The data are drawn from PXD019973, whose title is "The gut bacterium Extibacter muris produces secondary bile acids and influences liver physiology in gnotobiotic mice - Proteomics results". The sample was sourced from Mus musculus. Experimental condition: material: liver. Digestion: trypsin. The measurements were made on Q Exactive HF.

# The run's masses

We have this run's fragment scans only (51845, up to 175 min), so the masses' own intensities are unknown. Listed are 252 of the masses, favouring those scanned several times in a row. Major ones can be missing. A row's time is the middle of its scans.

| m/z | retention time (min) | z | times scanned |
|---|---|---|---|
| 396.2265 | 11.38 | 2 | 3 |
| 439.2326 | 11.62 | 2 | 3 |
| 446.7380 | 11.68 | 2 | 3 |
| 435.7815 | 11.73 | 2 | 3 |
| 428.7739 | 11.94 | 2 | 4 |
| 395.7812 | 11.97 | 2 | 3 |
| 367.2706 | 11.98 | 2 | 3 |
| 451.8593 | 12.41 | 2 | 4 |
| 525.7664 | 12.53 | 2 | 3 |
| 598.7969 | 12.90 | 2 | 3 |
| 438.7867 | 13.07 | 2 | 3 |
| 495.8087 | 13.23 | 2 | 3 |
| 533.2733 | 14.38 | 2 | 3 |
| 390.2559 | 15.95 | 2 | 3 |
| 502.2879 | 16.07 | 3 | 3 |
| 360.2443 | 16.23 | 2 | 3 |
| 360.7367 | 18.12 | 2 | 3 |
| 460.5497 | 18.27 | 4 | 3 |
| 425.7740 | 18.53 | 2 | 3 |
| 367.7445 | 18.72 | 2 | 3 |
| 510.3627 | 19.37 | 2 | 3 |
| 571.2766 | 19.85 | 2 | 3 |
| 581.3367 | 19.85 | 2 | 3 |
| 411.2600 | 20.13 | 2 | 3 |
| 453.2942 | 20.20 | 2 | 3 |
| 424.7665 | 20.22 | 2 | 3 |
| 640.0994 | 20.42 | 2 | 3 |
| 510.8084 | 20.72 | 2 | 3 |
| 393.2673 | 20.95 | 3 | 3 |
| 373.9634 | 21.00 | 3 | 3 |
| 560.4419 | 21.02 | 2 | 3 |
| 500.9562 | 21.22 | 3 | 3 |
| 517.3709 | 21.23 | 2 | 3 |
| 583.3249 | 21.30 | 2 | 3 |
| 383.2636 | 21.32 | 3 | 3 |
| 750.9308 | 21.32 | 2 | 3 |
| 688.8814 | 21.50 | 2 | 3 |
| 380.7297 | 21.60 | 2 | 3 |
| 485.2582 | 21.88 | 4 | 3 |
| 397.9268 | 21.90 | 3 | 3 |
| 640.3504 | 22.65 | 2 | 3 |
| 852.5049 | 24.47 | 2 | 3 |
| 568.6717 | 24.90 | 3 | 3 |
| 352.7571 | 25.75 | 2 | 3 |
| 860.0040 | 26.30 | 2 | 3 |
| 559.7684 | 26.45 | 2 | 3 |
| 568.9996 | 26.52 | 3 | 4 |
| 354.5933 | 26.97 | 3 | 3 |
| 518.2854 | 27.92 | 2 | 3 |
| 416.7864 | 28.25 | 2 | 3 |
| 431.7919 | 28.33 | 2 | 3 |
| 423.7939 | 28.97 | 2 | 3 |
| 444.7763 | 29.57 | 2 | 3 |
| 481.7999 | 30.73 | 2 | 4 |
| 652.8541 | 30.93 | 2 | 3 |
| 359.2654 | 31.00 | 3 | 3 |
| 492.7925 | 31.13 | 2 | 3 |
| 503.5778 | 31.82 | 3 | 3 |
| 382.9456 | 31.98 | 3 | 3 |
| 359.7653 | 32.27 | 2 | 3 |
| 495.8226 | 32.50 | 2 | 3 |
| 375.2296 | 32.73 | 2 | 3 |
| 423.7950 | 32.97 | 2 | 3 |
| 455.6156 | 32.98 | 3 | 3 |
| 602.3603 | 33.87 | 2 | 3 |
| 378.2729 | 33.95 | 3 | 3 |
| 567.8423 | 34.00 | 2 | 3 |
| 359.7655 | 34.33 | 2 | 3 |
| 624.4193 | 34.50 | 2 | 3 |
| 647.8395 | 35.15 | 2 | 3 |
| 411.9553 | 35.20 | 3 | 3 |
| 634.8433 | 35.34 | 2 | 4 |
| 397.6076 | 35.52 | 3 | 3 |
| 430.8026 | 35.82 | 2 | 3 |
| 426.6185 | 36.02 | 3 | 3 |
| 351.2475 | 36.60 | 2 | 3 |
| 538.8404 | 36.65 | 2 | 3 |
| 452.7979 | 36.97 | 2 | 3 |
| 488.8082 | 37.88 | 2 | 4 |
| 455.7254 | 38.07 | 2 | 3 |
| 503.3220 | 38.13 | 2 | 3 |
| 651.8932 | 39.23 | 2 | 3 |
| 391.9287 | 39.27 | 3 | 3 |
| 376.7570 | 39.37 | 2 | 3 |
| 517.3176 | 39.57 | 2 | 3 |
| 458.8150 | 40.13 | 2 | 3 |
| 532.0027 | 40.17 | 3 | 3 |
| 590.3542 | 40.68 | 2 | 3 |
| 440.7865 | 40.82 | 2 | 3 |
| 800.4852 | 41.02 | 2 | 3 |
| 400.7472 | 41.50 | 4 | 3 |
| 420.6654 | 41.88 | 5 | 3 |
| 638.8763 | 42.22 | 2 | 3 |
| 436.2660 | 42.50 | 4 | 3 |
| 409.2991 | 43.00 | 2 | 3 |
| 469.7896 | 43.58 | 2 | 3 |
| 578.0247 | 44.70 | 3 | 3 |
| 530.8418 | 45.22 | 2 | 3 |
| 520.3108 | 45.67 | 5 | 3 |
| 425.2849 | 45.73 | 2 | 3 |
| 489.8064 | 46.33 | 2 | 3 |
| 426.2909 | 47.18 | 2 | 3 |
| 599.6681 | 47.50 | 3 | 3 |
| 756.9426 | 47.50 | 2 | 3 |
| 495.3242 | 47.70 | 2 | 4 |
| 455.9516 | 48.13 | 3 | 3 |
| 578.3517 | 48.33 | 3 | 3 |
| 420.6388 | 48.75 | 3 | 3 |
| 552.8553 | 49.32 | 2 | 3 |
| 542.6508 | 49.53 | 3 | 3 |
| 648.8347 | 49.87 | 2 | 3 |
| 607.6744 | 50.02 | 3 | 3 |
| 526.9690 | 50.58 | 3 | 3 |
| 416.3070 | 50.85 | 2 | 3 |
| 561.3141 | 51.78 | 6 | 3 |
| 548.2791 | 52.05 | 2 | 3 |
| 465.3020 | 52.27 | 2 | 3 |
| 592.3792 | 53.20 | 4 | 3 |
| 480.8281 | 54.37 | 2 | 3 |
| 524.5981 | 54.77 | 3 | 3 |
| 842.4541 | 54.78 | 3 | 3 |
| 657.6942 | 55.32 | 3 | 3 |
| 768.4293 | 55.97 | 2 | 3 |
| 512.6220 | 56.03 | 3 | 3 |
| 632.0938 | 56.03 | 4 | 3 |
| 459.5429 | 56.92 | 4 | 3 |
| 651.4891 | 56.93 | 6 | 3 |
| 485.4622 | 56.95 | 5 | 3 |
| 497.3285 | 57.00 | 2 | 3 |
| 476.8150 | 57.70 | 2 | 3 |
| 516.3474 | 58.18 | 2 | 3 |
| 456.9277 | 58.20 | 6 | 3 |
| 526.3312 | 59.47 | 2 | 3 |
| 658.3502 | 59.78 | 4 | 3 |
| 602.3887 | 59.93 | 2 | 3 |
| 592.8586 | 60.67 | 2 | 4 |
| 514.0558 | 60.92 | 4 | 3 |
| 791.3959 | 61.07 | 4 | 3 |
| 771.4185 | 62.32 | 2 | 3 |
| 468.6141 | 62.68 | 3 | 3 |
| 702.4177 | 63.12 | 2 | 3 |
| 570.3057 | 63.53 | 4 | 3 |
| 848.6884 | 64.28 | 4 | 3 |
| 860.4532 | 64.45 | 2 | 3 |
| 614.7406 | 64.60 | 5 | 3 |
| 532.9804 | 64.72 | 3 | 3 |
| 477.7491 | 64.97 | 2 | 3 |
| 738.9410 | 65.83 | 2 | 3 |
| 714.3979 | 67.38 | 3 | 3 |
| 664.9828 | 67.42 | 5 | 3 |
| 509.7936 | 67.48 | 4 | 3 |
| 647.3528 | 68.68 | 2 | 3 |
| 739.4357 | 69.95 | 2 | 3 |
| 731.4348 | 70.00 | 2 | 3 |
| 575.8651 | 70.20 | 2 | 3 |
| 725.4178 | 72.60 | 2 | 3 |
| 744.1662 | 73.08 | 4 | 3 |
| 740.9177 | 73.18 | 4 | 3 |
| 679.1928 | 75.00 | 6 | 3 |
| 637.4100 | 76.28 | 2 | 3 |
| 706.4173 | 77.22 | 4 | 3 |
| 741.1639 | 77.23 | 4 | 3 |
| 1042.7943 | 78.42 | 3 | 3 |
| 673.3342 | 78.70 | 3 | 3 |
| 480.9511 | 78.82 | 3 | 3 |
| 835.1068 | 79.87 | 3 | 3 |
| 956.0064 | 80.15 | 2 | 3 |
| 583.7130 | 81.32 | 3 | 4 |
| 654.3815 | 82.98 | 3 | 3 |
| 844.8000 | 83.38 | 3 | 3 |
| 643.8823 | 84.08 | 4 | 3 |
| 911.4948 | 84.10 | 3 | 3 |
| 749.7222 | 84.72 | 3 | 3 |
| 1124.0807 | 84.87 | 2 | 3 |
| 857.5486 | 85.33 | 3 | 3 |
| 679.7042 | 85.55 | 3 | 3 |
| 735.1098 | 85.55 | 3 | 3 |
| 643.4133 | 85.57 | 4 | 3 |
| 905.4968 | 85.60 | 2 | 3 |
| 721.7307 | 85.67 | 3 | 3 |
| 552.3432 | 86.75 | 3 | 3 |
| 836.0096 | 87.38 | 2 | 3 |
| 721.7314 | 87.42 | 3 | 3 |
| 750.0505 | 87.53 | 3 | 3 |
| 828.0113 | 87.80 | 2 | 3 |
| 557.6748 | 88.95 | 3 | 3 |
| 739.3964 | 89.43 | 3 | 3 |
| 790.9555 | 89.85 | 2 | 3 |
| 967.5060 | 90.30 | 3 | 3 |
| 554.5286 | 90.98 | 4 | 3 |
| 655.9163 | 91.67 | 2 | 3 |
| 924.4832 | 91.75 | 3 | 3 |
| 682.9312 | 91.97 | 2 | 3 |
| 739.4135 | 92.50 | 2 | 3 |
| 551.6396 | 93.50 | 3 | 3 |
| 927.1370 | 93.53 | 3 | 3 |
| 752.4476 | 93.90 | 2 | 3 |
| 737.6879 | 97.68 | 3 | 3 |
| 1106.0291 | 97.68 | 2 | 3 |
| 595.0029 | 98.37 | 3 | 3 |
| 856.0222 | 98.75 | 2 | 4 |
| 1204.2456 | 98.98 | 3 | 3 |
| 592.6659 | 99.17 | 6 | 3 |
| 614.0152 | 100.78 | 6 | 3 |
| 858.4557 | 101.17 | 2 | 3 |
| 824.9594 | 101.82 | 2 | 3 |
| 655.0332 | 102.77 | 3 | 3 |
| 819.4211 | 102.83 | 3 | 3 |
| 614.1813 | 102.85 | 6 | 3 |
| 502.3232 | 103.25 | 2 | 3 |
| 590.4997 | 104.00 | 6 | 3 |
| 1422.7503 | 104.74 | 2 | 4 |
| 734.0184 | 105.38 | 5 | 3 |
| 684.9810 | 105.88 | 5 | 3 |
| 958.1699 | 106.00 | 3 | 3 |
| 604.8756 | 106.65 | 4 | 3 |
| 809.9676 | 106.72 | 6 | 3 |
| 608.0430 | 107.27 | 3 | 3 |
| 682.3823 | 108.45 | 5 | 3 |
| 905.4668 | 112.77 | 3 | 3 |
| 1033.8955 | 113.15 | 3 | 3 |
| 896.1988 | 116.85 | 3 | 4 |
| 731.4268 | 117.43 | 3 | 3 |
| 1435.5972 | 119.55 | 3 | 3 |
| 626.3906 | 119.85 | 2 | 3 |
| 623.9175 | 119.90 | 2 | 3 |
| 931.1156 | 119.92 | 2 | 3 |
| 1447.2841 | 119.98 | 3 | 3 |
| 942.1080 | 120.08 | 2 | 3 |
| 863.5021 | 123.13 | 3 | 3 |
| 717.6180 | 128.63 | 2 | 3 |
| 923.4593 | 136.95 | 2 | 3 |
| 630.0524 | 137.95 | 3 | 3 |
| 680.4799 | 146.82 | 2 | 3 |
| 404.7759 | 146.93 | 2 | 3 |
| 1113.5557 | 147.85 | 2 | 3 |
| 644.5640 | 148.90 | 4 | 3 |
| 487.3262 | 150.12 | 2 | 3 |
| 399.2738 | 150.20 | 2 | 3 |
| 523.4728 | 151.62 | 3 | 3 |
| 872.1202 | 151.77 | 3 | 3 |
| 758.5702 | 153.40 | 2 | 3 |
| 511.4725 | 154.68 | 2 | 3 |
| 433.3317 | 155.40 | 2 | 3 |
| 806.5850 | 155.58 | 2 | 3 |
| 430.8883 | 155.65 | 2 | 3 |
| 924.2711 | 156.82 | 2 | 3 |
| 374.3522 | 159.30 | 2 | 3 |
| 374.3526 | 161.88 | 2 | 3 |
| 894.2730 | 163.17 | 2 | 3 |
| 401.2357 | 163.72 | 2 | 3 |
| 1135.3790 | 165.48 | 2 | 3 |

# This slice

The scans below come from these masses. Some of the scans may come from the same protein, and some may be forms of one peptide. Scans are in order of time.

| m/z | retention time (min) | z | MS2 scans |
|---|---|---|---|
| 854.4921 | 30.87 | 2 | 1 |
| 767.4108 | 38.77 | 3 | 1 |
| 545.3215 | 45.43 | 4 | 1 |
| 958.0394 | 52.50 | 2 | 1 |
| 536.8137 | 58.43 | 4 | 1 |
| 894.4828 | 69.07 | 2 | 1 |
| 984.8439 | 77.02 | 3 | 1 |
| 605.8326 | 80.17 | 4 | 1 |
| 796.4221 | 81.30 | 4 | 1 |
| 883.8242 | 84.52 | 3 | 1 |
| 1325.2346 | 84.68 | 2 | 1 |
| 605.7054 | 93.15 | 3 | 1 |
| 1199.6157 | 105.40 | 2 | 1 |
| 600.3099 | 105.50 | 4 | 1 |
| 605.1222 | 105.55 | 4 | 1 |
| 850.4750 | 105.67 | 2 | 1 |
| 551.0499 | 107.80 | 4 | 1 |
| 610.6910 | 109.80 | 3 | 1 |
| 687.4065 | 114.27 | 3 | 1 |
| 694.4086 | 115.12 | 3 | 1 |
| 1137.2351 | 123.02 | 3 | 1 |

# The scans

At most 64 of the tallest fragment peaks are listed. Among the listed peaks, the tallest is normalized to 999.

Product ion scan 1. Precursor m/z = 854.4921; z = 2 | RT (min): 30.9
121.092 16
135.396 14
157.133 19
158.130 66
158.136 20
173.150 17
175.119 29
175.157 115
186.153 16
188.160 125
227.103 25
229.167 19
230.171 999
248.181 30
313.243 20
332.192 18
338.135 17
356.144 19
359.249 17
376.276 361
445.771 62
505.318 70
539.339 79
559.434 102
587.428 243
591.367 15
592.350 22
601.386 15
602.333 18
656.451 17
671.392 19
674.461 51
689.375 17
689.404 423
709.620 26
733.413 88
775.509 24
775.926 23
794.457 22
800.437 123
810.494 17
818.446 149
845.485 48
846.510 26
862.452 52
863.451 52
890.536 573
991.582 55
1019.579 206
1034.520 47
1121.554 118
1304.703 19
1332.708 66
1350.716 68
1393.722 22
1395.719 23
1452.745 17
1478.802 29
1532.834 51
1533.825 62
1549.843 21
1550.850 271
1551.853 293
Fragment matches: {"y1": 376.276, "y2": 505.318, "y3": 592.350, "y4": 689.404, "y5": 818.446, "y7": 1034.520, "y8": 1121.554, "b1": 587.428, "b2": 674.461, "b3": 775.509, "b4": 890.536, "b4++": 445.771, "b5": 1019.579, "b7++": 602.333, "b8": 1332.708, "y1-NH3": 359.249, "y4-H2O": 671.392, "y5-H2O": 800.437, "b2-H2O": 656.451, "a1": 559.434, "a5": 991.582, "a8": 1304.703, "precursor-H2O++": 845.485, "internal-EP": 227.103, "tag ion": 230.171}
Putative peptide: [TMT6plex]-K[TMT6plex]STDEPSEK[TMT6plex]
Confidence: near certain
Protein: Fructose-1,6-bisphosphatase 1 (Fbp1, Q9QXD6)

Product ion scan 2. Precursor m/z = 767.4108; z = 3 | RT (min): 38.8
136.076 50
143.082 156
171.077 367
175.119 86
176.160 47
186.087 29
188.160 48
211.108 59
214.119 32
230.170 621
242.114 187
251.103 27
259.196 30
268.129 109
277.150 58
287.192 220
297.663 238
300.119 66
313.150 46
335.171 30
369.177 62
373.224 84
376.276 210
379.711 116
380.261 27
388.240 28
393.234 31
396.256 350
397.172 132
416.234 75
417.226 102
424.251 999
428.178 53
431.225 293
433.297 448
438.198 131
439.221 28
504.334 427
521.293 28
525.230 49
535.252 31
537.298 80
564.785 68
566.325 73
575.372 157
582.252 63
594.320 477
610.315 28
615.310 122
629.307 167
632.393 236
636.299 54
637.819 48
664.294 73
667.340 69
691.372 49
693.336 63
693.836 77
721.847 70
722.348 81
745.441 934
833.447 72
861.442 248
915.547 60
Fragment matches: {"y1": 376.276, "y2": 433.297, "y3": 504.334, "y4": 575.372, "y5": 632.393, "y6": 745.441, "y6++": 373.224, "y8": 915.547, "b1": 287.192, "b2": 424.251, "b3": 537.298, "b4": 594.320, "b4++": 297.663, "b5": 691.372, "b7": 861.442, "b7++": 431.225, "b10++": 564.785, "b11++": 629.307, "b12++": 693.336, "b13++": 721.847, "a1": 259.196, "a2": 396.256, "a4": 566.325, "a7": 833.447, "internal-AA": 143.082, "internal-P[Oxidation]G": 171.077, "internal-QG": 186.087, "internal-PP[Oxidation]": 211.108, "internal-P[Oxidation]GA": 242.114, "internal-P[Oxidation]GP": 268.129, "internal-P[Oxidation]GE": 300.119, "internal-P[Oxidation]GAA": 313.150, "internal-PP[Oxidation]GE": 397.172, "internal-P[Oxidation]GEQ": 428.178, "internal-P[Oxidation]GPP[Oxidation]G": 438.198, "internal-PP[Oxidation]GEQ": 525.230, "internal-P[Oxidation]GPP[Oxidation]GP": 535.252, "internal-PP[Oxidation]GEQG": 582.252, "tag ion": 230.170, "b12++ iso1": 693.836, "b13++ iso1": 722.348}
Putative peptide: [TMT6plex]-GHP[Oxidation]GPP[Oxidation]GPP[Oxidation]GEQGLP[Oxidation]GAAGK[TMT6plex]
Confidence: long shot
Protein: Collagen alpha-1(V) chain (Col5a1, O88207) (or a close relative), if the peptide is right

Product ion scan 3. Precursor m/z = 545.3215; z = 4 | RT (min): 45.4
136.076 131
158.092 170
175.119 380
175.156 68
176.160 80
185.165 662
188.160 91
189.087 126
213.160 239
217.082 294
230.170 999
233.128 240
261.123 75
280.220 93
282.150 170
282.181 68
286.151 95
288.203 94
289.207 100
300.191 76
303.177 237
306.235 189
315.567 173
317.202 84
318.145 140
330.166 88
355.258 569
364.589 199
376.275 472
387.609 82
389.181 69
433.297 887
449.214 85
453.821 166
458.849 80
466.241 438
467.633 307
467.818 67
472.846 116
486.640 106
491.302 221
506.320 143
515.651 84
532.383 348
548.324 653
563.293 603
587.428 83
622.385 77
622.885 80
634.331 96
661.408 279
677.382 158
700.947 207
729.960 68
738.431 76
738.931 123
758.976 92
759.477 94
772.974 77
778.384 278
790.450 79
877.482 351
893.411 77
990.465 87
Fragment matches: {"y1": 175.119, "y3": 303.177, "y4": 466.241, "y5": 563.293, "y5++": 282.150, "y6": 634.331, "y8": 778.384, "y9": 893.411, "y10": 990.465, "b1": 587.428, "b2++": 472.846, "b2+++": 315.567, "b3+++": 364.589, "b6++": 700.947, "b6+++": 467.633, "b7+++": 486.640, "b8++": 772.974, "b8+++": 515.651, "y1-NH3": 158.092, "y3-NH3": 286.151, "y4-NH3": 449.214, "internal-PYG": 318.145, "internal-APYG": 389.181, "imm Y": 136.076, "tag ion": 230.170}
Putative peptide: [TMT6plex]-K[TMT6plex]K[TMT6plex]FPPDGSAPYGAR
Confidence: near certain
Protein: Fructose-1,6-bisphosphatase 1 (Fbp1, Q9QXD6)

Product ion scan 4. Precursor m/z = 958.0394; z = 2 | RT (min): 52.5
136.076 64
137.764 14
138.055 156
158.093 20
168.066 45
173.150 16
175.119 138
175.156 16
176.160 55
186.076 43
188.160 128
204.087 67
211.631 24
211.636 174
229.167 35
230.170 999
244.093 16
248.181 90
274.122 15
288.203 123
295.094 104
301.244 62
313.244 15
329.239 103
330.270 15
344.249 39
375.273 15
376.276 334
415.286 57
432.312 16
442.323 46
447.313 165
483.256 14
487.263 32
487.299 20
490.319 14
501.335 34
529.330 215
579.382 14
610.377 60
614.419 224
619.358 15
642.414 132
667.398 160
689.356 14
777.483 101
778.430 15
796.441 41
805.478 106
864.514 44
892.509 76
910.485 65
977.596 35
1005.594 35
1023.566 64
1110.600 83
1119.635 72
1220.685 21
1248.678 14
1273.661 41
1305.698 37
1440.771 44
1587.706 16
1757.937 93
Fragment matches: {"y1": 376.276, "y2": 447.313, "y3": 610.377, "y4": 667.398, "y5": 796.441, "y6": 910.485, "y7": 1023.566, "y8": 1110.600, "y9": 1273.661, "b2": 415.286, "b3": 529.330, "b4": 642.414, "b5": 805.478, "b6": 892.509, "b7": 1005.594, "b8": 1119.635, "b9": 1248.678, "b10": 1305.698, "y5-H2O": 778.430, "a1": 330.270, "a3": 501.335, "a4": 614.419, "a5": 777.483, "a6": 864.514, "a7": 977.596, "a9": 1220.685, "imm Y": 136.076, "tag ion": 230.170}
Putative peptide: K[TMT6plex]GNIYSLNEGYAK[TMT6plex]
Confidence: very likely
Protein: Fructose-1,6-bisphosphatase 1 (Fbp1, Q9QXD6)

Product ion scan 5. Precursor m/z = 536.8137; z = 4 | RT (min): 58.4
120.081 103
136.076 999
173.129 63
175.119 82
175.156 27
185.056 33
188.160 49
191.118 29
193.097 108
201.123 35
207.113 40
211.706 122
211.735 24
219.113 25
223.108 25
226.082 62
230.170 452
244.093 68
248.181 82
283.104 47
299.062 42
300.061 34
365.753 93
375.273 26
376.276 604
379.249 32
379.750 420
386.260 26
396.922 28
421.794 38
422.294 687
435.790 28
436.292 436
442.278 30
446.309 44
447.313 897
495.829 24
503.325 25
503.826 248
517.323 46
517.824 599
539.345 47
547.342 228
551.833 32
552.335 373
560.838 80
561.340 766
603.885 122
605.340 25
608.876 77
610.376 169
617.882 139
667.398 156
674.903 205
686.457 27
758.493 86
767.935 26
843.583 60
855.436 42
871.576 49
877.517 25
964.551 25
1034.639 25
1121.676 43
Compared with scan 4, this peptide measures about 229.16 Da heavier. Recurring here: that scan's y1, y2, y3 and y4. Moved by the same mass: that scan's b3 to 758.493, b4 to 871.576, b5 to 1034.639, b6 to 1121.676.
Fragment matches: {"y1": 376.276, "y2": 447.313, "y3": 610.376, "y4": 667.398, "b3": 758.493, "b3++": 379.750, "b4": 871.576, "b4++": 436.292, "b5": 1034.639, "b5++": 517.824, "b6": 1121.676, "b6++": 561.340, "b7++": 617.882, "b8++": 674.903, "b10++": 767.935, "b6-H2O++": 552.335, "b7-H2O++": 608.876, "a4": 843.583, "internal-SL-CO": 173.129, "internal-SL": 201.123, "internal-NE-H2O": 226.082, "internal-NE": 244.093, "imm Y": 136.076, "tag ion": 230.170}
Putative peptide: [TMT6plex]-K[TMT6plex]GNIYSLNEGYAK[TMT6plex]
Confidence: near certain
Protein: Fructose-1,6-bisphosphatase 1 (Fbp1, Q9QXD6)

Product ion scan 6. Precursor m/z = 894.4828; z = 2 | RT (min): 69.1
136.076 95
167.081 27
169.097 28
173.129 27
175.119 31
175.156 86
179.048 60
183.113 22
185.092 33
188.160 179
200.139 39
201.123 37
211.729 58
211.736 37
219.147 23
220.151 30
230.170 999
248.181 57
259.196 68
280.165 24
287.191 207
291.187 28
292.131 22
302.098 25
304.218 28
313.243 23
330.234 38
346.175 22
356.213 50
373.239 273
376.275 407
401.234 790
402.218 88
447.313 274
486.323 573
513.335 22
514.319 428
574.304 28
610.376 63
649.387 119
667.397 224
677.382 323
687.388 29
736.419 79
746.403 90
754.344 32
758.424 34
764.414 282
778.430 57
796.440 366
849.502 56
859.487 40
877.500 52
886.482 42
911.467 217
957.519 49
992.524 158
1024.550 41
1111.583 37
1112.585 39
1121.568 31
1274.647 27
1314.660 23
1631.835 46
Against scan 4, this peptide measures about 127.11 Da lighter. The peaks in common include that scan's y1, y2, y3, y4 and y5. Shifted by that mass: scan 4's b8 to 992.524 (b7 here), b9 to 1121.568 (b8 here).
Fragment matches: {"y1": 376.275, "y2": 447.313, "y3": 610.376, "y4": 667.397, "y5": 796.440, "y6": 911.467, "y7": 1024.550, "y8": 1111.583, "y9": 1274.647, "b1": 287.191, "b2": 401.234, "b3": 514.319, "b4": 677.382, "b5": 764.414, "b6": 877.500, "b7": 992.524, "b8": 1121.568, "y4-H2O": 649.387, "y5-H2O": 778.430, "b5-H2O": 746.403, "b6-H2O": 859.487, "a1": 259.196, "a2": 373.239, "a3": 486.323, "a5": 736.419, "a6": 849.502, "internal-SL-CO": 173.129, "internal-SL-H2O": 183.113, "internal-SL": 201.123, "internal-GYA": 292.131, "internal-N[Deamidated]EG": 302.098, "imm Y": 136.076, "tag ion": 230.170, "y8 iso1": 1112.585}
Putative peptide: [TMT6plex]-GNIYSLN[Deamidated]EGYAK[TMT6plex]
Confidence: near certain
Protein: Fructose-1,6-bisphosphatase 1 (Fbp1, Q9QXD6)

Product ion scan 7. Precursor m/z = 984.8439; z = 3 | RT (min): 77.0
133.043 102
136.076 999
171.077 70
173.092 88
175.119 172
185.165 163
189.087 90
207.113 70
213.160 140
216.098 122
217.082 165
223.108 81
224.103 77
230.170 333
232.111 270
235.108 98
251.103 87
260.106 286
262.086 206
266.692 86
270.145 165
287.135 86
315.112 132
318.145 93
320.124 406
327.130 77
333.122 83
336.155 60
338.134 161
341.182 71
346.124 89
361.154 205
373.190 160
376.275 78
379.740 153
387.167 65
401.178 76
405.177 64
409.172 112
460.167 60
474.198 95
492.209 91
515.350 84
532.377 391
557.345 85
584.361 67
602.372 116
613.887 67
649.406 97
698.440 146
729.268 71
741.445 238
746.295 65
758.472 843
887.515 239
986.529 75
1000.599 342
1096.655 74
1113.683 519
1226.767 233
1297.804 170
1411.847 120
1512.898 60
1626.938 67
Fragment matches: {"y1": 175.119, "y2": 532.377, "y2++": 266.692, "y4": 758.472, "y4++": 379.740, "y5": 887.515, "y6": 1000.599, "y7": 1113.683, "y7++": 557.345, "y8": 1226.767, "y8++": 613.887, "y9": 1297.804, "y9++": 649.406, "y10": 1411.847, "y11": 1512.898, "y12": 1626.938, "y15++": 986.529, "b3": 338.134, "b4": 409.172, "y2-NH3": 515.350, "y4-NH3": 741.445, "y7-NH3": 1096.655, "b3-H2O": 320.124, "b5-H2O": 492.209, "internal-AT": 173.092, "internal-VL-CO": 185.165, "internal-SE-CO": 189.087, "internal-YA-CO": 207.113, "internal-VL": 213.160, "internal-NT": 216.098, "internal-SE": 217.082, "internal-SY-CO": 223.108, "internal-C[Carbamidomethyl]V-CO": 232.111, "internal-YA": 235.108, "internal-SY": 251.103, "internal-C[Carbamidomethyl]V": 260.106, "internal-TC[Carbamidomethyl]": 262.086, "internal-TNA": 287.135, "internal-ATC[Carbamidomethyl]-H2O": 315.112, "internal-YAT-H2O": 318.145, "internal-ATC[Carbamidomethyl]": 333.122, "internal-YAT": 336.155, "internal-SEE": 346.124, "internal-TC[Carbamidomethyl]V": 361.154, "internal-C[Carbamidomethyl]VL": 373.190, "internal-NTNA": 401.178, "internal-SEEN": 460.167, "internal-PEK[TMT6plex]": 584.361, "imm C(cam)": 133.043, "imm Y": 136.076, "tag ion": 230.170}
Putative peptide: SSYATC[Carbamidomethyl]VLVSEENTNAIIIEPEK[TMT6plex]R
Confidence: near certain
Protein: Fructose-1,6-bisphosphatase 1 (Fbp1, Q9QXD6)

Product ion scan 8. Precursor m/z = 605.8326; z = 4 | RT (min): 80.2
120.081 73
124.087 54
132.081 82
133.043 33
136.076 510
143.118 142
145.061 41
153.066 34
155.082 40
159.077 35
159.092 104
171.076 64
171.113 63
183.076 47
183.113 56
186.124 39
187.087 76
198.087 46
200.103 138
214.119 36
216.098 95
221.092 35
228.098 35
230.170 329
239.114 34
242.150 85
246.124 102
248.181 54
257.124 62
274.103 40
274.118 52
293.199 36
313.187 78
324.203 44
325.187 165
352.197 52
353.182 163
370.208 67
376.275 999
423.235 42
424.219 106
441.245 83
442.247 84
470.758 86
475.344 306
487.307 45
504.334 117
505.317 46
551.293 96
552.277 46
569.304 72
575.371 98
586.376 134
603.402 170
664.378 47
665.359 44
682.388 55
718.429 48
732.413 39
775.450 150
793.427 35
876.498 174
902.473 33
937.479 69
Fragment matches: {"y1": 376.275, "y2": 475.344, "y3": 603.402, "y4": 718.429, "y5": 775.450, "y6": 876.498, "b2": 200.103, "b3": 257.124, "b4": 370.208, "b5": 441.245, "b6": 569.304, "b7": 682.388, "b9": 902.473, "y3-NH3": 586.376, "b2-NH3": 183.076, "b3-H2O": 239.114, "b4-H2O": 352.197, "b4-NH3": 353.182, "b5-H2O": 423.235, "b5-NH3": 424.219, "b6-H2O": 551.293, "b6-NH3": 552.277, "b7-H2O": 664.378, "b7-NH3": 665.359, "internal-GI-CO": 143.118, "internal-GS": 145.061, "internal-TG": 159.077, "internal-GI": 171.113, "internal-NV-CO": 186.124, "internal-TN-H2O": 198.087, "internal-NV": 214.119, "internal-TN": 216.098, "internal-YG": 221.092, "internal-QL": 242.150, "internal-TGD": 274.103, "internal-IAQ": 313.187, "imm Y": 136.076, "tag ion": 230.170}
Putative peptide: QAGIAQLYGIAGSTNVTGDQVK[TMT6plex]
Confidence: near certain
Protein: Fructose-1,6-bisphosphatase 1 (Fbp1, Q9QXD6)

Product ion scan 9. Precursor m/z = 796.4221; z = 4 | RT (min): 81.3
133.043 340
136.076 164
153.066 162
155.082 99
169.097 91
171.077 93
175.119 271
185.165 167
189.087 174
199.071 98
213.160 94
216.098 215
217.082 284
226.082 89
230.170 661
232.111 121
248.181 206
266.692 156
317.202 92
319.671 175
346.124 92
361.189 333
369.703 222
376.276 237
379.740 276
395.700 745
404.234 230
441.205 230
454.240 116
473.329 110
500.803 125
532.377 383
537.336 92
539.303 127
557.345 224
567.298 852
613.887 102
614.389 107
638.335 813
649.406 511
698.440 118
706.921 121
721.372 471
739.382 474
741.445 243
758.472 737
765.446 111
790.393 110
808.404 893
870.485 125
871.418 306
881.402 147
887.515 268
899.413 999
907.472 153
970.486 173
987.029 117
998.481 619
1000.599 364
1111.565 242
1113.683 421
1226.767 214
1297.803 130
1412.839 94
Compared with scan 7, the neutral mass is about 230.15 Da heavier. Shared peaks include scan 7's y5, y6, y7, y7++, y8, y8++, y9 and y9++.
Fragment matches: {"y1": 175.119, "y2": 532.377, "y2++": 266.692, "y4": 758.472, "y4++": 379.740, "y5": 887.515, "y6": 1000.599, "y6++": 500.803, "y7": 1113.683, "y7++": 557.345, "y8": 1226.767, "y8++": 613.887, "y9": 1297.803, "y9++": 649.406, "y10": 1412.839, "y10++": 706.921, "y15++": 987.029, "b1": 317.202, "b2": 404.234, "b3": 567.298, "b4": 638.335, "b5": 739.382, "b6": 899.413, "b7": 998.481, "b8": 1111.565, "y4-NH3": 741.445, "y5-NH3": 870.485, "b5-H2O": 721.372, "b6-H2O": 881.402, "a3": 539.303, "a6": 871.418, "a7": 970.486, "internal-VL-CO": 185.165, "internal-SE-CO": 189.087, "internal-SE-H2O": 199.071, "internal-VL": 213.160, "internal-NT": 216.098, "internal-SE": 217.082, "internal-SEE": 346.124, "imm C(cam)": 133.043, "imm Y": 136.076, "tag ion": 230.170, "y8++ iso1": 614.389}
Putative peptide: [TMT6plex]-SSYATC[Carbamidomethyl]VLVSEENTN[Deamidated]AIIIEPEK[TMT6plex]R
Confidence: near certain
Protein: Fructose-1,6-bisphosphatase 1 (Fbp1, Q9QXD6)

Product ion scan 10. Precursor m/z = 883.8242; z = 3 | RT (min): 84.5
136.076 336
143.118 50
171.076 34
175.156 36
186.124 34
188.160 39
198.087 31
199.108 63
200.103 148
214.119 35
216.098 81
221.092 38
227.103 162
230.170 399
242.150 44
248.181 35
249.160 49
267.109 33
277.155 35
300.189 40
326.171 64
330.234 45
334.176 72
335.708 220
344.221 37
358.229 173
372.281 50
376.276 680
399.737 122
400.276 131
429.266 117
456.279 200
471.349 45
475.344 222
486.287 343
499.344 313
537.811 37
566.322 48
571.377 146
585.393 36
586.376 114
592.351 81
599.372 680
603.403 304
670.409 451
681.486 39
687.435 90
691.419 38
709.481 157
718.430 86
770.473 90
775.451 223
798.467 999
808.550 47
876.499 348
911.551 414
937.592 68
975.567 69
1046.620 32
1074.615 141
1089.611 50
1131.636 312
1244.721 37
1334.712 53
Against scan 8, the neutral mass is about 229.15 Da heavier. The peaks in common include that scan's y1, y2, y3, y4, y5 and y6. Moved by the same mass: scan 8's b4 to 599.372, b5 to 670.409, b6 to 798.467, b7 to 911.551, b9 to 1131.636.
Fragment matches: {"y1": 376.276, "y2": 475.344, "y3": 603.403, "y4": 718.430, "y5": 775.451, "y6": 876.499, "y7": 975.567, "y8": 1089.611, "y11": 1334.712, "b1": 358.229, "b2": 429.266, "b3": 486.287, "b4": 599.372, "b5": 670.409, "b6": 798.467, "b7": 911.551, "b8": 1074.615, "b9": 1131.636, "b10": 1244.721, "y3-H2O": 585.393, "y3-NH3": 586.376, "a1": 330.234, "a4": 571.377, "a6": 770.473, "a8": 1046.620, "internal-NV-CO": 186.124, "internal-TN-H2O": 198.087, "internal-AQ": 200.103, "internal-NV": 214.119, "internal-TN": 216.098, "internal-YG": 221.092, "internal-QL": 242.150, "internal-LY-CO": 249.160, "internal-LY": 277.155, "internal-LYG": 334.176, "imm Y": 136.076, "tag ion": 230.170}
Putative peptide: [TMT6plex]-QAGIAQLYGIAGSTNVTGDQVK[TMT6plex]
Confidence: near certain
Protein: Fructose-1,6-bisphosphatase 1 (Fbp1, Q9QXD6)

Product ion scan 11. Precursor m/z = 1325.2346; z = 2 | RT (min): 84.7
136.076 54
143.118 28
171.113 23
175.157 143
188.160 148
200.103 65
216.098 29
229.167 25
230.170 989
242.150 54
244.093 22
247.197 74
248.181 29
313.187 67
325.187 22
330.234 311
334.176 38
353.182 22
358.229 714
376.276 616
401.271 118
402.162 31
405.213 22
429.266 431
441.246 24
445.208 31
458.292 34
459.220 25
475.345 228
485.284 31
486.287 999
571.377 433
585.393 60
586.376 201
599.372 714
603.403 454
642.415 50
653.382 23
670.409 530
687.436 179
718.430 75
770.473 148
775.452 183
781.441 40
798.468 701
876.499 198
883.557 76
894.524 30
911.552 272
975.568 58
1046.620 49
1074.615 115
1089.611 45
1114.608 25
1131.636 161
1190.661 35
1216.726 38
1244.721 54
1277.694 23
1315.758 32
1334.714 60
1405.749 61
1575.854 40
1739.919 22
Same neutral mass as scan 10, in a different charge state and at about the same time. Shared peaks include that scan's y2, y3, y4, y5, y6, y7, y8 and y11.
Fragment matches: {"y1": 376.276, "y2": 475.345, "y3": 603.403, "y4": 718.430, "y5": 775.452, "y6": 876.499, "y7": 975.568, "y8": 1089.611, "y9": 1190.661, "y10": 1277.694, "y11": 1334.714, "y12": 1405.749, "y14": 1575.854, "b1": 358.229, "b2": 429.266, "b3": 486.287, "b4": 599.372, "b5": 670.409, "b6": 798.468, "b7": 911.552, "b8": 1074.615, "b9": 1131.636, "b10": 1244.721, "b11": 1315.758, "y3-H2O": 585.393, "y3-NH3": 586.376, "b5-NH3": 653.382, "b6-NH3": 781.441, "b7-NH3": 894.524, "b9-NH3": 1114.608, "a1": 330.234, "a2": 401.271, "a3": 458.292, "a4": 571.377, "a5": 642.415, "a6": 770.473, "a7": 883.557, "a8": 1046.620, "a10": 1216.726, "internal-GI-CO": 143.118, "internal-GI": 171.113, "internal-AQ": 200.103, "internal-TN": 216.098, "internal-QL": 242.150, "internal-DQ": 244.093, "internal-IAQ": 313.187, "internal-LYG": 334.176, "internal-TGDQ": 402.162, "internal-QLY": 405.213, "imm Y": 136.076, "tag ion": 230.170}
Putative peptide: [TMT6plex]-QAGIAQLYGIAGSTNVTGDQVK[TMT6plex]
Confidence: near certain
Protein: Fructose-1,6-bisphosphatase 1 (Fbp1, Q9QXD6)

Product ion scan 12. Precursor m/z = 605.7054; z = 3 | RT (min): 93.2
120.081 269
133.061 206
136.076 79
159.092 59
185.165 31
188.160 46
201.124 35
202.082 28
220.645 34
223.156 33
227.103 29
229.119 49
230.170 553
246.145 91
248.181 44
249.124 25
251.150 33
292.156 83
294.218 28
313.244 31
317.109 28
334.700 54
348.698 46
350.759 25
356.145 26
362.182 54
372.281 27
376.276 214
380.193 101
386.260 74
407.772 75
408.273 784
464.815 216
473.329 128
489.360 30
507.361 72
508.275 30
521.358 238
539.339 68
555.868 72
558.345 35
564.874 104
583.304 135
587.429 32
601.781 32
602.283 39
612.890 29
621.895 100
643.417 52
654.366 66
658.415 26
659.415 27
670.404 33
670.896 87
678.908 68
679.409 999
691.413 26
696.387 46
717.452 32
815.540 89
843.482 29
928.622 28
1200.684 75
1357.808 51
Fragment matches: {"y1": 133.061, "y2": 246.145, "b1": 587.429, "b1++": 294.218, "b2++": 350.759, "b3": 815.540, "b3++": 408.273, "b4": 928.622, "b4++": 464.815, "b5++": 521.358, "b6++": 564.874, "b7++": 621.895, "b8": 1357.808, "b8++": 679.409, "y2-NH3": 229.119, "b6-H2O++": 555.868, "b7-H2O++": 612.890, "b8-H2O++": 670.404, "b8-NH3++": 670.896, "internal-LS": 201.124, "internal-SN": 202.082, "internal-SND": 317.109, "tag ion": 230.170}
Putative peptide: [TMT6plex]-K[TMT6plex]LDILSNDLVIN
Confidence: near certain
Protein: Fructose-1,6-bisphosphatase 1 (Fbp1, Q9QXD6)

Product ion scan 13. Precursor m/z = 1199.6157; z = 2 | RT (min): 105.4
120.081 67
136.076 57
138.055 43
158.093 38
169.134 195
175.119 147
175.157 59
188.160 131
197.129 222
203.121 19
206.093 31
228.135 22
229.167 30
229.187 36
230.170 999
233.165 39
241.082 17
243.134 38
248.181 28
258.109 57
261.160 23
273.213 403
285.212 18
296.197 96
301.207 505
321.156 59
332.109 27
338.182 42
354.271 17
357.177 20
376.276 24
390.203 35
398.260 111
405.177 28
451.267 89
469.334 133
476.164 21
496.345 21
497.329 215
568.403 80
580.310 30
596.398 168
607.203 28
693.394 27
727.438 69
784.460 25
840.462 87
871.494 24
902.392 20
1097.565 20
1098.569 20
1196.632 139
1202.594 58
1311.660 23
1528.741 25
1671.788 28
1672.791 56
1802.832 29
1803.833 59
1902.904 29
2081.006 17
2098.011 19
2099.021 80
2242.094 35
Fragment matches: {"y1": 175.119, "y2": 338.182, "y3": 451.267, "y4": 580.310, "y5": 693.394, "y6": 840.462, "y8": 1097.565, "y9": 1196.632, "y10": 1311.660, "y14": 1671.788, "y15": 1802.832, "y18": 2098.011, "b1": 301.207, "b2": 398.260, "b3": 497.329, "b4": 596.398, "b5": 727.438, "b6": 784.460, "b7": 871.494, "b10": 1202.594, "y1-NH3": 158.093, "y2-NH3": 321.156, "y18-NH3": 2081.006, "a1": 273.213, "a3": 469.334, "a4": 568.403, "internal-PV-CO": 169.134, "internal-PV": 197.129, "internal-VQ": 228.135, "internal-FL-CO": 233.165, "internal-LE": 243.134, "internal-QE": 258.109, "internal-FL": 261.160, "internal-PVV": 296.197, "internal-SED": 332.109, "internal-VQE": 357.177, "internal-EFL": 390.203, "internal-QEF": 405.177, "imm F": 120.081, "imm Y": 136.076, "tag ion": 230.170, "y8 iso1": 1098.569, "y14 iso1": 1672.791, "y15 iso1": 1803.833}
Putative peptide: [TMT6plex]-APVVMGSSEDVQEFLEIYR
Confidence: near certain
Protein: Fructose-1,6-bisphosphatase 1 (Fbp1, Q9QXD6)

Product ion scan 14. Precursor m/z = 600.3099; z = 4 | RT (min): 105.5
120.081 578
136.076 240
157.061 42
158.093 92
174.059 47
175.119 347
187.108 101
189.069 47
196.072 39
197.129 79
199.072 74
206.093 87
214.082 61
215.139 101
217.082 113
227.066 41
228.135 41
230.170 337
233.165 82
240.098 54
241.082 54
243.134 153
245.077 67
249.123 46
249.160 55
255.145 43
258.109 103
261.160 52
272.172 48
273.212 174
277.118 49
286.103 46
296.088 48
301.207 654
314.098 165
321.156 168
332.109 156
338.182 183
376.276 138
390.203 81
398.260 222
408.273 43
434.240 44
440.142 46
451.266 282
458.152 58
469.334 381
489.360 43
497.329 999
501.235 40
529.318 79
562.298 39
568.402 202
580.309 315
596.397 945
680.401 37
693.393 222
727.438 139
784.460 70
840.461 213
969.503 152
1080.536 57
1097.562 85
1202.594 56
Same neutral mass as scan 13, at another charge and at about the same time. Shared peaks include scan 13's b10, y1, y2, y3, y4, y5, y6 and y8.
Fragment matches: {"y1": 175.119, "y2": 338.182, "y3": 451.266, "y4": 580.309, "y5": 693.393, "y6": 840.461, "y7": 969.503, "y8": 1097.562, "b1": 301.207, "b2": 398.260, "b3": 497.329, "b4": 596.397, "b5": 727.438, "b6": 784.460, "b10": 1202.594, "y1-NH3": 158.093, "y2-NH3": 321.156, "y3-NH3": 434.240, "y4-H2O": 562.298, "y8-NH3": 1080.536, "a1": 273.212, "a3": 469.334, "a4": 568.402, "internal-MG": 189.069, "internal-PV": 197.129, "internal-SE-H2O": 199.072, "internal-LE-CO": 215.139, "internal-SE": 217.082, "internal-ED-H2O": 227.066, "internal-VQ": 228.135, "internal-FL-CO": 233.165, "internal-QE-H2O": 240.098, "internal-LE": 243.134, "internal-ED": 245.077, "internal-EF-CO": 249.123, "internal-QE": 258.109, "internal-FL": 261.160, "internal-EF": 277.118, "internal-SED-H2O": 314.098, "internal-SED": 332.109, "internal-EFL": 390.203, "imm F": 120.081, "imm Y": 136.076, "tag ion": 230.170}
Putative peptide: [TMT6plex]-APVVMGSSEDVQEFLEIYR
Confidence: near certain
Protein: Fructose-1,6-bisphosphatase 1 (Fbp1, Q9QXD6)

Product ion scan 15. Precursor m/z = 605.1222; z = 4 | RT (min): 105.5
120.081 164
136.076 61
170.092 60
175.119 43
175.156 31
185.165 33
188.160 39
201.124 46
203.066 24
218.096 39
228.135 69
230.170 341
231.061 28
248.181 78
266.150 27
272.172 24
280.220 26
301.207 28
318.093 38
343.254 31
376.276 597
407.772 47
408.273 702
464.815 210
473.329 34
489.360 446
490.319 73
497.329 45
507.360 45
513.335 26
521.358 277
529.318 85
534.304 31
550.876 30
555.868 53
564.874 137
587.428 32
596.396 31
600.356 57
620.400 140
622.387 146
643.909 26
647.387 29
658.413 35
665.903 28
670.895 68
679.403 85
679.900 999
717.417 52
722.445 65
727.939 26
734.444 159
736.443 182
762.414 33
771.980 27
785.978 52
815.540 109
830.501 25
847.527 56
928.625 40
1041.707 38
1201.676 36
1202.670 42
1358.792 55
Against scan 12, this peptide measures about 602.37 Da heavier. The peaks in common include scan 12's b1, b3, b3++, b4, b4++, b5++ and b6++.
Fragment matches: {"y1": 376.276, "y2": 489.360, "y3": 620.400, "y4": 734.444, "y5": 847.527, "b1": 587.428, "b3": 815.540, "b3++": 408.273, "b4": 928.625, "b4++": 464.815, "b5": 1041.707, "b5++": 521.358, "b6++": 564.874, "b7++": 622.387, "b8": 1358.792, "b8++": 679.900, "b9++": 736.443, "b10++": 785.978, "y4-NH3": 717.417, "y5-NH3": 830.501, "b6-H2O++": 555.868, "b8-H2O++": 670.895, "internal-LS": 201.124, "internal-SN[Deamidated]": 203.066, "internal-IN": 228.135, "internal-N[Deamidated]D": 231.061, "internal-SN[Deamidated]D": 318.093, "tag ion": 230.170}
Putative peptide: [TMT6plex]-K[TMT6plex]LDILSN[Deamidated]DLVINMLK[TMT6plex]
Confidence: near certain
Protein: Fructose-1,6-bisphosphatase 1 (Fbp1, Q9QXD6)

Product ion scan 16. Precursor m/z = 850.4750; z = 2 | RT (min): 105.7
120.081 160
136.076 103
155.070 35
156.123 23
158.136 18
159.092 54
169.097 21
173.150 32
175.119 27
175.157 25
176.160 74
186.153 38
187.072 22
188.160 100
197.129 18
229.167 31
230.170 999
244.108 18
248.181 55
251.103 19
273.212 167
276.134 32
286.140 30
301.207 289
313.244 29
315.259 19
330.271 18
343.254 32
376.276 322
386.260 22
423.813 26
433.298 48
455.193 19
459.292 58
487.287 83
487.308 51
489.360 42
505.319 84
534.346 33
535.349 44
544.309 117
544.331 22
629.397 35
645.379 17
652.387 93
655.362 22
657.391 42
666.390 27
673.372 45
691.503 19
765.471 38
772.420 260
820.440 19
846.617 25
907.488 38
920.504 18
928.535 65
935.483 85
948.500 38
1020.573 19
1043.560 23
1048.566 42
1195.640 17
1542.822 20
Fragment matches: {"y1": 376.276, "y2": 505.319, "y3": 652.387, "y4": 765.471, "y5": 928.535, "y6": 1043.560, "b1": 301.207, "b2": 487.287, "b3": 544.309, "b4": 657.391, "b5": 772.420, "b6": 935.483, "b7": 1048.566, "b8": 1195.640, "y2-H2O": 487.308, "a1": 273.212, "a2": 459.292, "a4": 629.397, "a6": 907.488, "a7": 1020.573, "internal-WG": 244.108, "internal-GLD": 286.140, "imm F": 120.081, "imm Y": 136.076, "imm W": 159.092, "tag ion": 230.170}
Putative peptide: [TMT6plex]-AWGLDYLFEK[TMT6plex]
Confidence: near certain
Protein: Thiopurine S-methyltransferase (Tpmt, O55060)

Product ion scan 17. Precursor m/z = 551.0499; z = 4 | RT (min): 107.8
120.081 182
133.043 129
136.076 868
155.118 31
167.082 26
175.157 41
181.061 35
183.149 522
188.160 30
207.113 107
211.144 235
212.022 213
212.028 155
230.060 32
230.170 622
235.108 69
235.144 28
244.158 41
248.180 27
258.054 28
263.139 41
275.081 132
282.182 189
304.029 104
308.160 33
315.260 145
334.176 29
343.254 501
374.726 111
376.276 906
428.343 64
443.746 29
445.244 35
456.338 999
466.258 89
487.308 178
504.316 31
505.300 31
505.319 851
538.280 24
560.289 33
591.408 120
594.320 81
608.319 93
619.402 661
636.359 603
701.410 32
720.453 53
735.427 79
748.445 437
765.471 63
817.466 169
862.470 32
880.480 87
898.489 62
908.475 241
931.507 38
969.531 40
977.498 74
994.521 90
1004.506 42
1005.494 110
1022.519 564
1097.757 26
Fragment matches: {"y1": 376.276, "y2": 505.319, "y3": 636.359, "y4": 735.427, "y5": 898.489, "y6": 969.531, "b1": 343.254, "b2": 456.338, "b3": 619.402, "b4": 748.445, "b5": 908.475, "b6": 1022.519, "y2-H2O": 487.308, "y2-H2O++": 244.158, "y5-H2O": 880.480, "b6-H2O": 1004.506, "b6-NH3": 1005.494, "a1": 315.260, "a2": 428.343, "a3": 591.408, "a4": 720.453, "a6": 994.521, "internal-PI-CO": 183.149, "internal-AY-CO": 207.113, "internal-PI": 211.144, "internal-AY": 235.108, "internal-YV-CO": 235.144, "internal-YV": 263.139, "internal-C[Carbamidomethyl]N": 275.081, "internal-PIA": 282.182, "internal-AYV": 334.176, "internal-PIAY": 445.244, "imm C(cam)": 133.043, "imm Y": 136.076, "tag ion": 230.170}
Putative peptide: [TMT6plex]-LLYEC[Carbamidomethyl]NPIAYVMEK[TMT6plex]
Confidence: near certain
Protein: Fructose-1,6-bisphosphatase 1 (Fbp1, Q9QXD6)

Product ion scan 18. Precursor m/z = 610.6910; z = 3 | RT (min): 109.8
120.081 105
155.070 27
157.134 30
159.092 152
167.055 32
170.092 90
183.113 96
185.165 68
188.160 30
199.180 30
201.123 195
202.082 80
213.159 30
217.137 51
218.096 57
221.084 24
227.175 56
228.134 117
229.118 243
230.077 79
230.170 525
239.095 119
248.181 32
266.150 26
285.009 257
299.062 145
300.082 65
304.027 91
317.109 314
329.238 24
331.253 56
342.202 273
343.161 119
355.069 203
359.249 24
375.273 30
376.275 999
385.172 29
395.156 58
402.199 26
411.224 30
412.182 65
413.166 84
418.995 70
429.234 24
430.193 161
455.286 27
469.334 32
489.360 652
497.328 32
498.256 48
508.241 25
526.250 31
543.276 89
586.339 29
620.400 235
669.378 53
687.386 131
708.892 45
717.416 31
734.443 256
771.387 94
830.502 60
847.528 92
Against scan 15, the neutral mass is about 587.41 Da lighter. Shared peaks include that scan's y1, y2, y3, y4 and y5. Moved by the same mass: that scan's b8 to 771.387 (b7 here).
Fragment matches: {"y1": 376.275, "y2": 489.360, "y3": 620.400, "y4": 734.443, "y5": 847.528, "b2": 229.118, "b3": 342.202, "b4": 455.286, "b7": 771.387, "y1-NH3": 359.249, "y4-NH3": 717.416, "y5-NH3": 830.502, "a2": 201.123, "internal-LV-CO": 185.165, "internal-IL-CO": 199.180, "internal-SN": 202.082, "internal-LV": 213.159, "internal-IL": 227.175, "internal-IN": 228.134, "internal-ND": 230.077, "internal-SND": 317.109, "internal-NDL": 343.161, "internal-DILS": 429.234, "internal-LSND": 430.193, "tag ion": 230.170}
Putative peptide: LDILSNDLVINMLK[TMT6plex]
Confidence: near certain
Protein: Fructose-1,6-bisphosphatase 1 (Fbp1, Q9QXD6)

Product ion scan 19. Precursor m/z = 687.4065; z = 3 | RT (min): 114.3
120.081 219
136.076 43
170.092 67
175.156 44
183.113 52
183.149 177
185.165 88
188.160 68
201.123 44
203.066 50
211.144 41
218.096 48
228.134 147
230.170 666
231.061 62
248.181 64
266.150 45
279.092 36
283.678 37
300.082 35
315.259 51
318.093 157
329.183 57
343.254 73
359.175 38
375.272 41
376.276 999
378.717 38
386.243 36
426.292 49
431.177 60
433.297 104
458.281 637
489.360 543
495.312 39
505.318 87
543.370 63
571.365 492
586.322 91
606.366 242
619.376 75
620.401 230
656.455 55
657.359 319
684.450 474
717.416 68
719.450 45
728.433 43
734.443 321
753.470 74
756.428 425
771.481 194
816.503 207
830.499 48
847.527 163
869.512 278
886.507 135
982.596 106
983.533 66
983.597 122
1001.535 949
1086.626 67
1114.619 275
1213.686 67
Compared with scan 18, this peptide measures about 230.15 Da heavier. Recurring here: scan 18's y1, y2, y3, y4 and y5. Shifted by that mass: scan 18's b7 to 1001.535.
Fragment matches: {"y1": 376.276, "y2": 489.360, "y3": 620.401, "y4": 734.443, "y5": 847.527, "b1": 343.254, "b2": 458.281, "b3": 571.365, "b4": 684.450, "b5": 771.481, "b6": 886.507, "b7": 1001.535, "b8": 1114.619, "b9": 1213.686, "y4-NH3": 717.416, "y5-NH3": 830.499, "b5-H2O": 753.470, "b7-H2O": 983.533, "a1": 315.259, "a3": 543.370, "a4": 656.455, "a8": 1086.626, "internal-LS-H2O": 183.113, "internal-LS": 201.123, "internal-SN[Deamidated]": 203.066, "internal-IN": 228.134, "internal-N[Deamidated]D": 231.061, "internal-SN[Deamidated]D-H2O": 300.082, "internal-SN[Deamidated]D": 318.093, "internal-INM": 359.175, "internal-LSN[Deamidated]D": 431.177, "tag ion": 230.170}
Putative peptide: [TMT6plex]-LDILSN[Deamidated]DLVINMLK[TMT6plex]
Confidence: near certain
Protein: Fructose-1,6-bisphosphatase 1 (Fbp1, Q9QXD6)

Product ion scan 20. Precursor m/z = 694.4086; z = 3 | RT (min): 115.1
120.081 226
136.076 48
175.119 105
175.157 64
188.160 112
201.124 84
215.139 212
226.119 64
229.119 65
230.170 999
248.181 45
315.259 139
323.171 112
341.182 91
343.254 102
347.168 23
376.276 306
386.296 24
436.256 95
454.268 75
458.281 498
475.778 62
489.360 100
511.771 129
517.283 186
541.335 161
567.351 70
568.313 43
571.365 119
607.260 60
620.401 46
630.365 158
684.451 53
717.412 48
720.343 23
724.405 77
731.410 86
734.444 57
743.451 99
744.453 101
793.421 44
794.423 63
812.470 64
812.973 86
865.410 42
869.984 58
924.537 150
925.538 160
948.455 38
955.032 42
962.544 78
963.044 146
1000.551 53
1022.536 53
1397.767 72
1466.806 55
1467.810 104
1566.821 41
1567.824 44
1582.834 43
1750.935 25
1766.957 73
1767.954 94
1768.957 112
Against scan 18, this peptide measures about 251.15 Da heavier. The peaks in common include that scan's y1, y2, y3 and y4. Moved by the same mass: that scan's b7 to 1022.536.
Fragment matches: {"y1": 376.276, "y2": 489.360, "y3": 620.401, "y4": 734.444, "y10": 1397.767, "y12++": 812.470, "y13++": 869.984, "b1": 343.254, "b2": 458.281, "b3": 571.365, "b4": 684.451, "b7": 1022.536, "y4-NH3": 717.412, "a1": 315.259, "tag ion": 230.170, "y12++ iso1": 812.973}
Putative peptide: [TMT6plex]-LDILSNDLVINMLK[TMT6plex], carrying a sodium ion in place of a proton (+21.982 Da) at an undetermined site
Confidence: very likely
Protein: Fructose-1,6-bisphosphatase 1 (Fbp1, Q9QXD6)

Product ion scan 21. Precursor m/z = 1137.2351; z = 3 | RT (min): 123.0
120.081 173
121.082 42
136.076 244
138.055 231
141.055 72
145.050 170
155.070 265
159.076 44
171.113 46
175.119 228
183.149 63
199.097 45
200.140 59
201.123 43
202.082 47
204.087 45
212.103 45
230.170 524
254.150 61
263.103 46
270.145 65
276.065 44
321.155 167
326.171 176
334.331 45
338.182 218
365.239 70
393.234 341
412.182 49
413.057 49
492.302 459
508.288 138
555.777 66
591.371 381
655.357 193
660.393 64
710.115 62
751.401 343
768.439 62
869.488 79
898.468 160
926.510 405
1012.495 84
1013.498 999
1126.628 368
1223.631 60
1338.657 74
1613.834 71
Fragment matches: {"y1": 175.119, "y2": 338.182, "y4": 508.288, "y5": 655.357, "y6": 768.439, "y7": 869.488, "y8": 926.510, "y10": 1126.628, "y14": 1613.834, "b1": 393.234, "b2": 492.302, "b3": 591.371, "b4": 751.401, "b5": 898.468, "b6": 1013.498, "b8": 1223.631, "b9": 1338.657, "y2-NH3": 321.155, "a1": 365.239, "internal-GT": 159.076, "internal-IG": 171.113, "internal-SI": 201.123, "internal-SN": 202.082, "internal-FD": 263.103, "internal-DC[Carbamidomethyl]": 276.065, "internal-DPL": 326.171, "imm F": 120.081, "imm Y": 136.076, "tag ion": 230.170, "imm F iso1": 121.082}
Putative peptide: [TMT6plex]-YVVC[Carbamidomethyl]FDPLDGSSNIDC[Carbamidomethyl]LVSIGTIFGIYR
Confidence: near certain
Protein: Fructose-1,6-bisphosphatase 1 (Fbp1, Q9QXD6)

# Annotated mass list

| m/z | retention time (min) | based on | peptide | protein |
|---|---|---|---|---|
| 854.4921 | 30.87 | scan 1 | [TMT6plex]-K[TMT6plex]STDEPSEK[TMT6plex] | Fbp1 |
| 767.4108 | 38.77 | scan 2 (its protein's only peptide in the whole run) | [TMT6plex]-GHP[Oxidation]GPP[Oxidation]GPP[Oxidation]GEQGLP[Oxidation]GAAGK[TMT6plex] (only a guess) | Col5a1 (or a close relative), if the peptide is right (rests on one peptide) |
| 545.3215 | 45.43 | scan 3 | [TMT6plex]-K[TMT6plex]K[TMT6plex]FPPDGSAPYGAR | Fbp1 |
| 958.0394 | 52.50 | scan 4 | K[TMT6plex]GNIYSLNEGYAK[TMT6plex] | Fbp1 |
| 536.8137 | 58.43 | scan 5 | [TMT6plex]-K[TMT6plex]GNIYSLNEGYAK[TMT6plex] | Fbp1 |
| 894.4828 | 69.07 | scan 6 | [TMT6plex]-GNIYSLN[Deamidated]EGYAK[TMT6plex] | Fbp1 |
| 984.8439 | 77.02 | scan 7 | SSYATC[Carbamidomethyl]VLVSEENTNAIIIEPEK[TMT6plex]R | Fbp1 |
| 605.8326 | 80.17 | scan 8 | QAGIAQLYGIAGSTNVTGDQVK[TMT6plex] | Fbp1 |
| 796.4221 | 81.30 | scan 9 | [TMT6plex]-SSYATC[Carbamidomethyl]VLVSEENTN[Deamidated]AIIIEPEK[TMT6plex]R | Fbp1 |
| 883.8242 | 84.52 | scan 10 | [TMT6plex]-QAGIAQLYGIAGSTNVTGDQVK[TMT6plex] | Fbp1 |
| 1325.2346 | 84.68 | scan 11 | [TMT6plex]-QAGIAQLYGIAGSTNVTGDQVK[TMT6plex] | Fbp1 |
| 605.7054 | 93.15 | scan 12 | [TMT6plex]-K[TMT6plex]LDILSNDLVIN | Fbp1 |
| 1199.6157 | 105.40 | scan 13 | [TMT6plex]-APVVMGSSEDVQEFLEIYR | Fbp1 |
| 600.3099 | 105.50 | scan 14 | [TMT6plex]-APVVMGSSEDVQEFLEIYR | Fbp1 |
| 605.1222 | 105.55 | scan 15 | [TMT6plex]-K[TMT6plex]LDILSN[Deamidated]DLVINMLK[TMT6plex] | Fbp1 |
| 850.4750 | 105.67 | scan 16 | [TMT6plex]-AWGLDYLFEK[TMT6plex] | Tpmt |
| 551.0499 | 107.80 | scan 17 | [TMT6plex]-LLYEC[Carbamidomethyl]NPIAYVMEK[TMT6plex] | Fbp1 |
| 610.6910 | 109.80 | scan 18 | LDILSNDLVINMLK[TMT6plex] | Fbp1 |
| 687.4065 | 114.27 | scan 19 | [TMT6plex]-LDILSN[Deamidated]DLVINMLK[TMT6plex] | Fbp1 |
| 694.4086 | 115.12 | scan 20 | [TMT6plex]-LDILSNDLVINMLK[TMT6plex] and a sodium ion in place of a proton (+21.982 Da), position not fixed by the fragments | Fbp1 |
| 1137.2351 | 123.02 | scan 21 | [TMT6plex]-YVVC[Carbamidomethyl]FDPLDGSSNIDC[Carbamidomethyl]LVSIGTIFGIYR | Fbp1 |

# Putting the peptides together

- Scans 1, 3, 4, 5, 6, 7, 8, 9, 10, 11, 12, 13, 14, 15, 17, 18, 19, 20 and 21: 12 peptides of Fructose-1,6-bisphosphatase 1 (Fbp1, Q9QXD6). These scans cover residues 51-111, 114-141, 143-151, 206-218, 231-244, 278-291 and 315-333 of its 338 residues.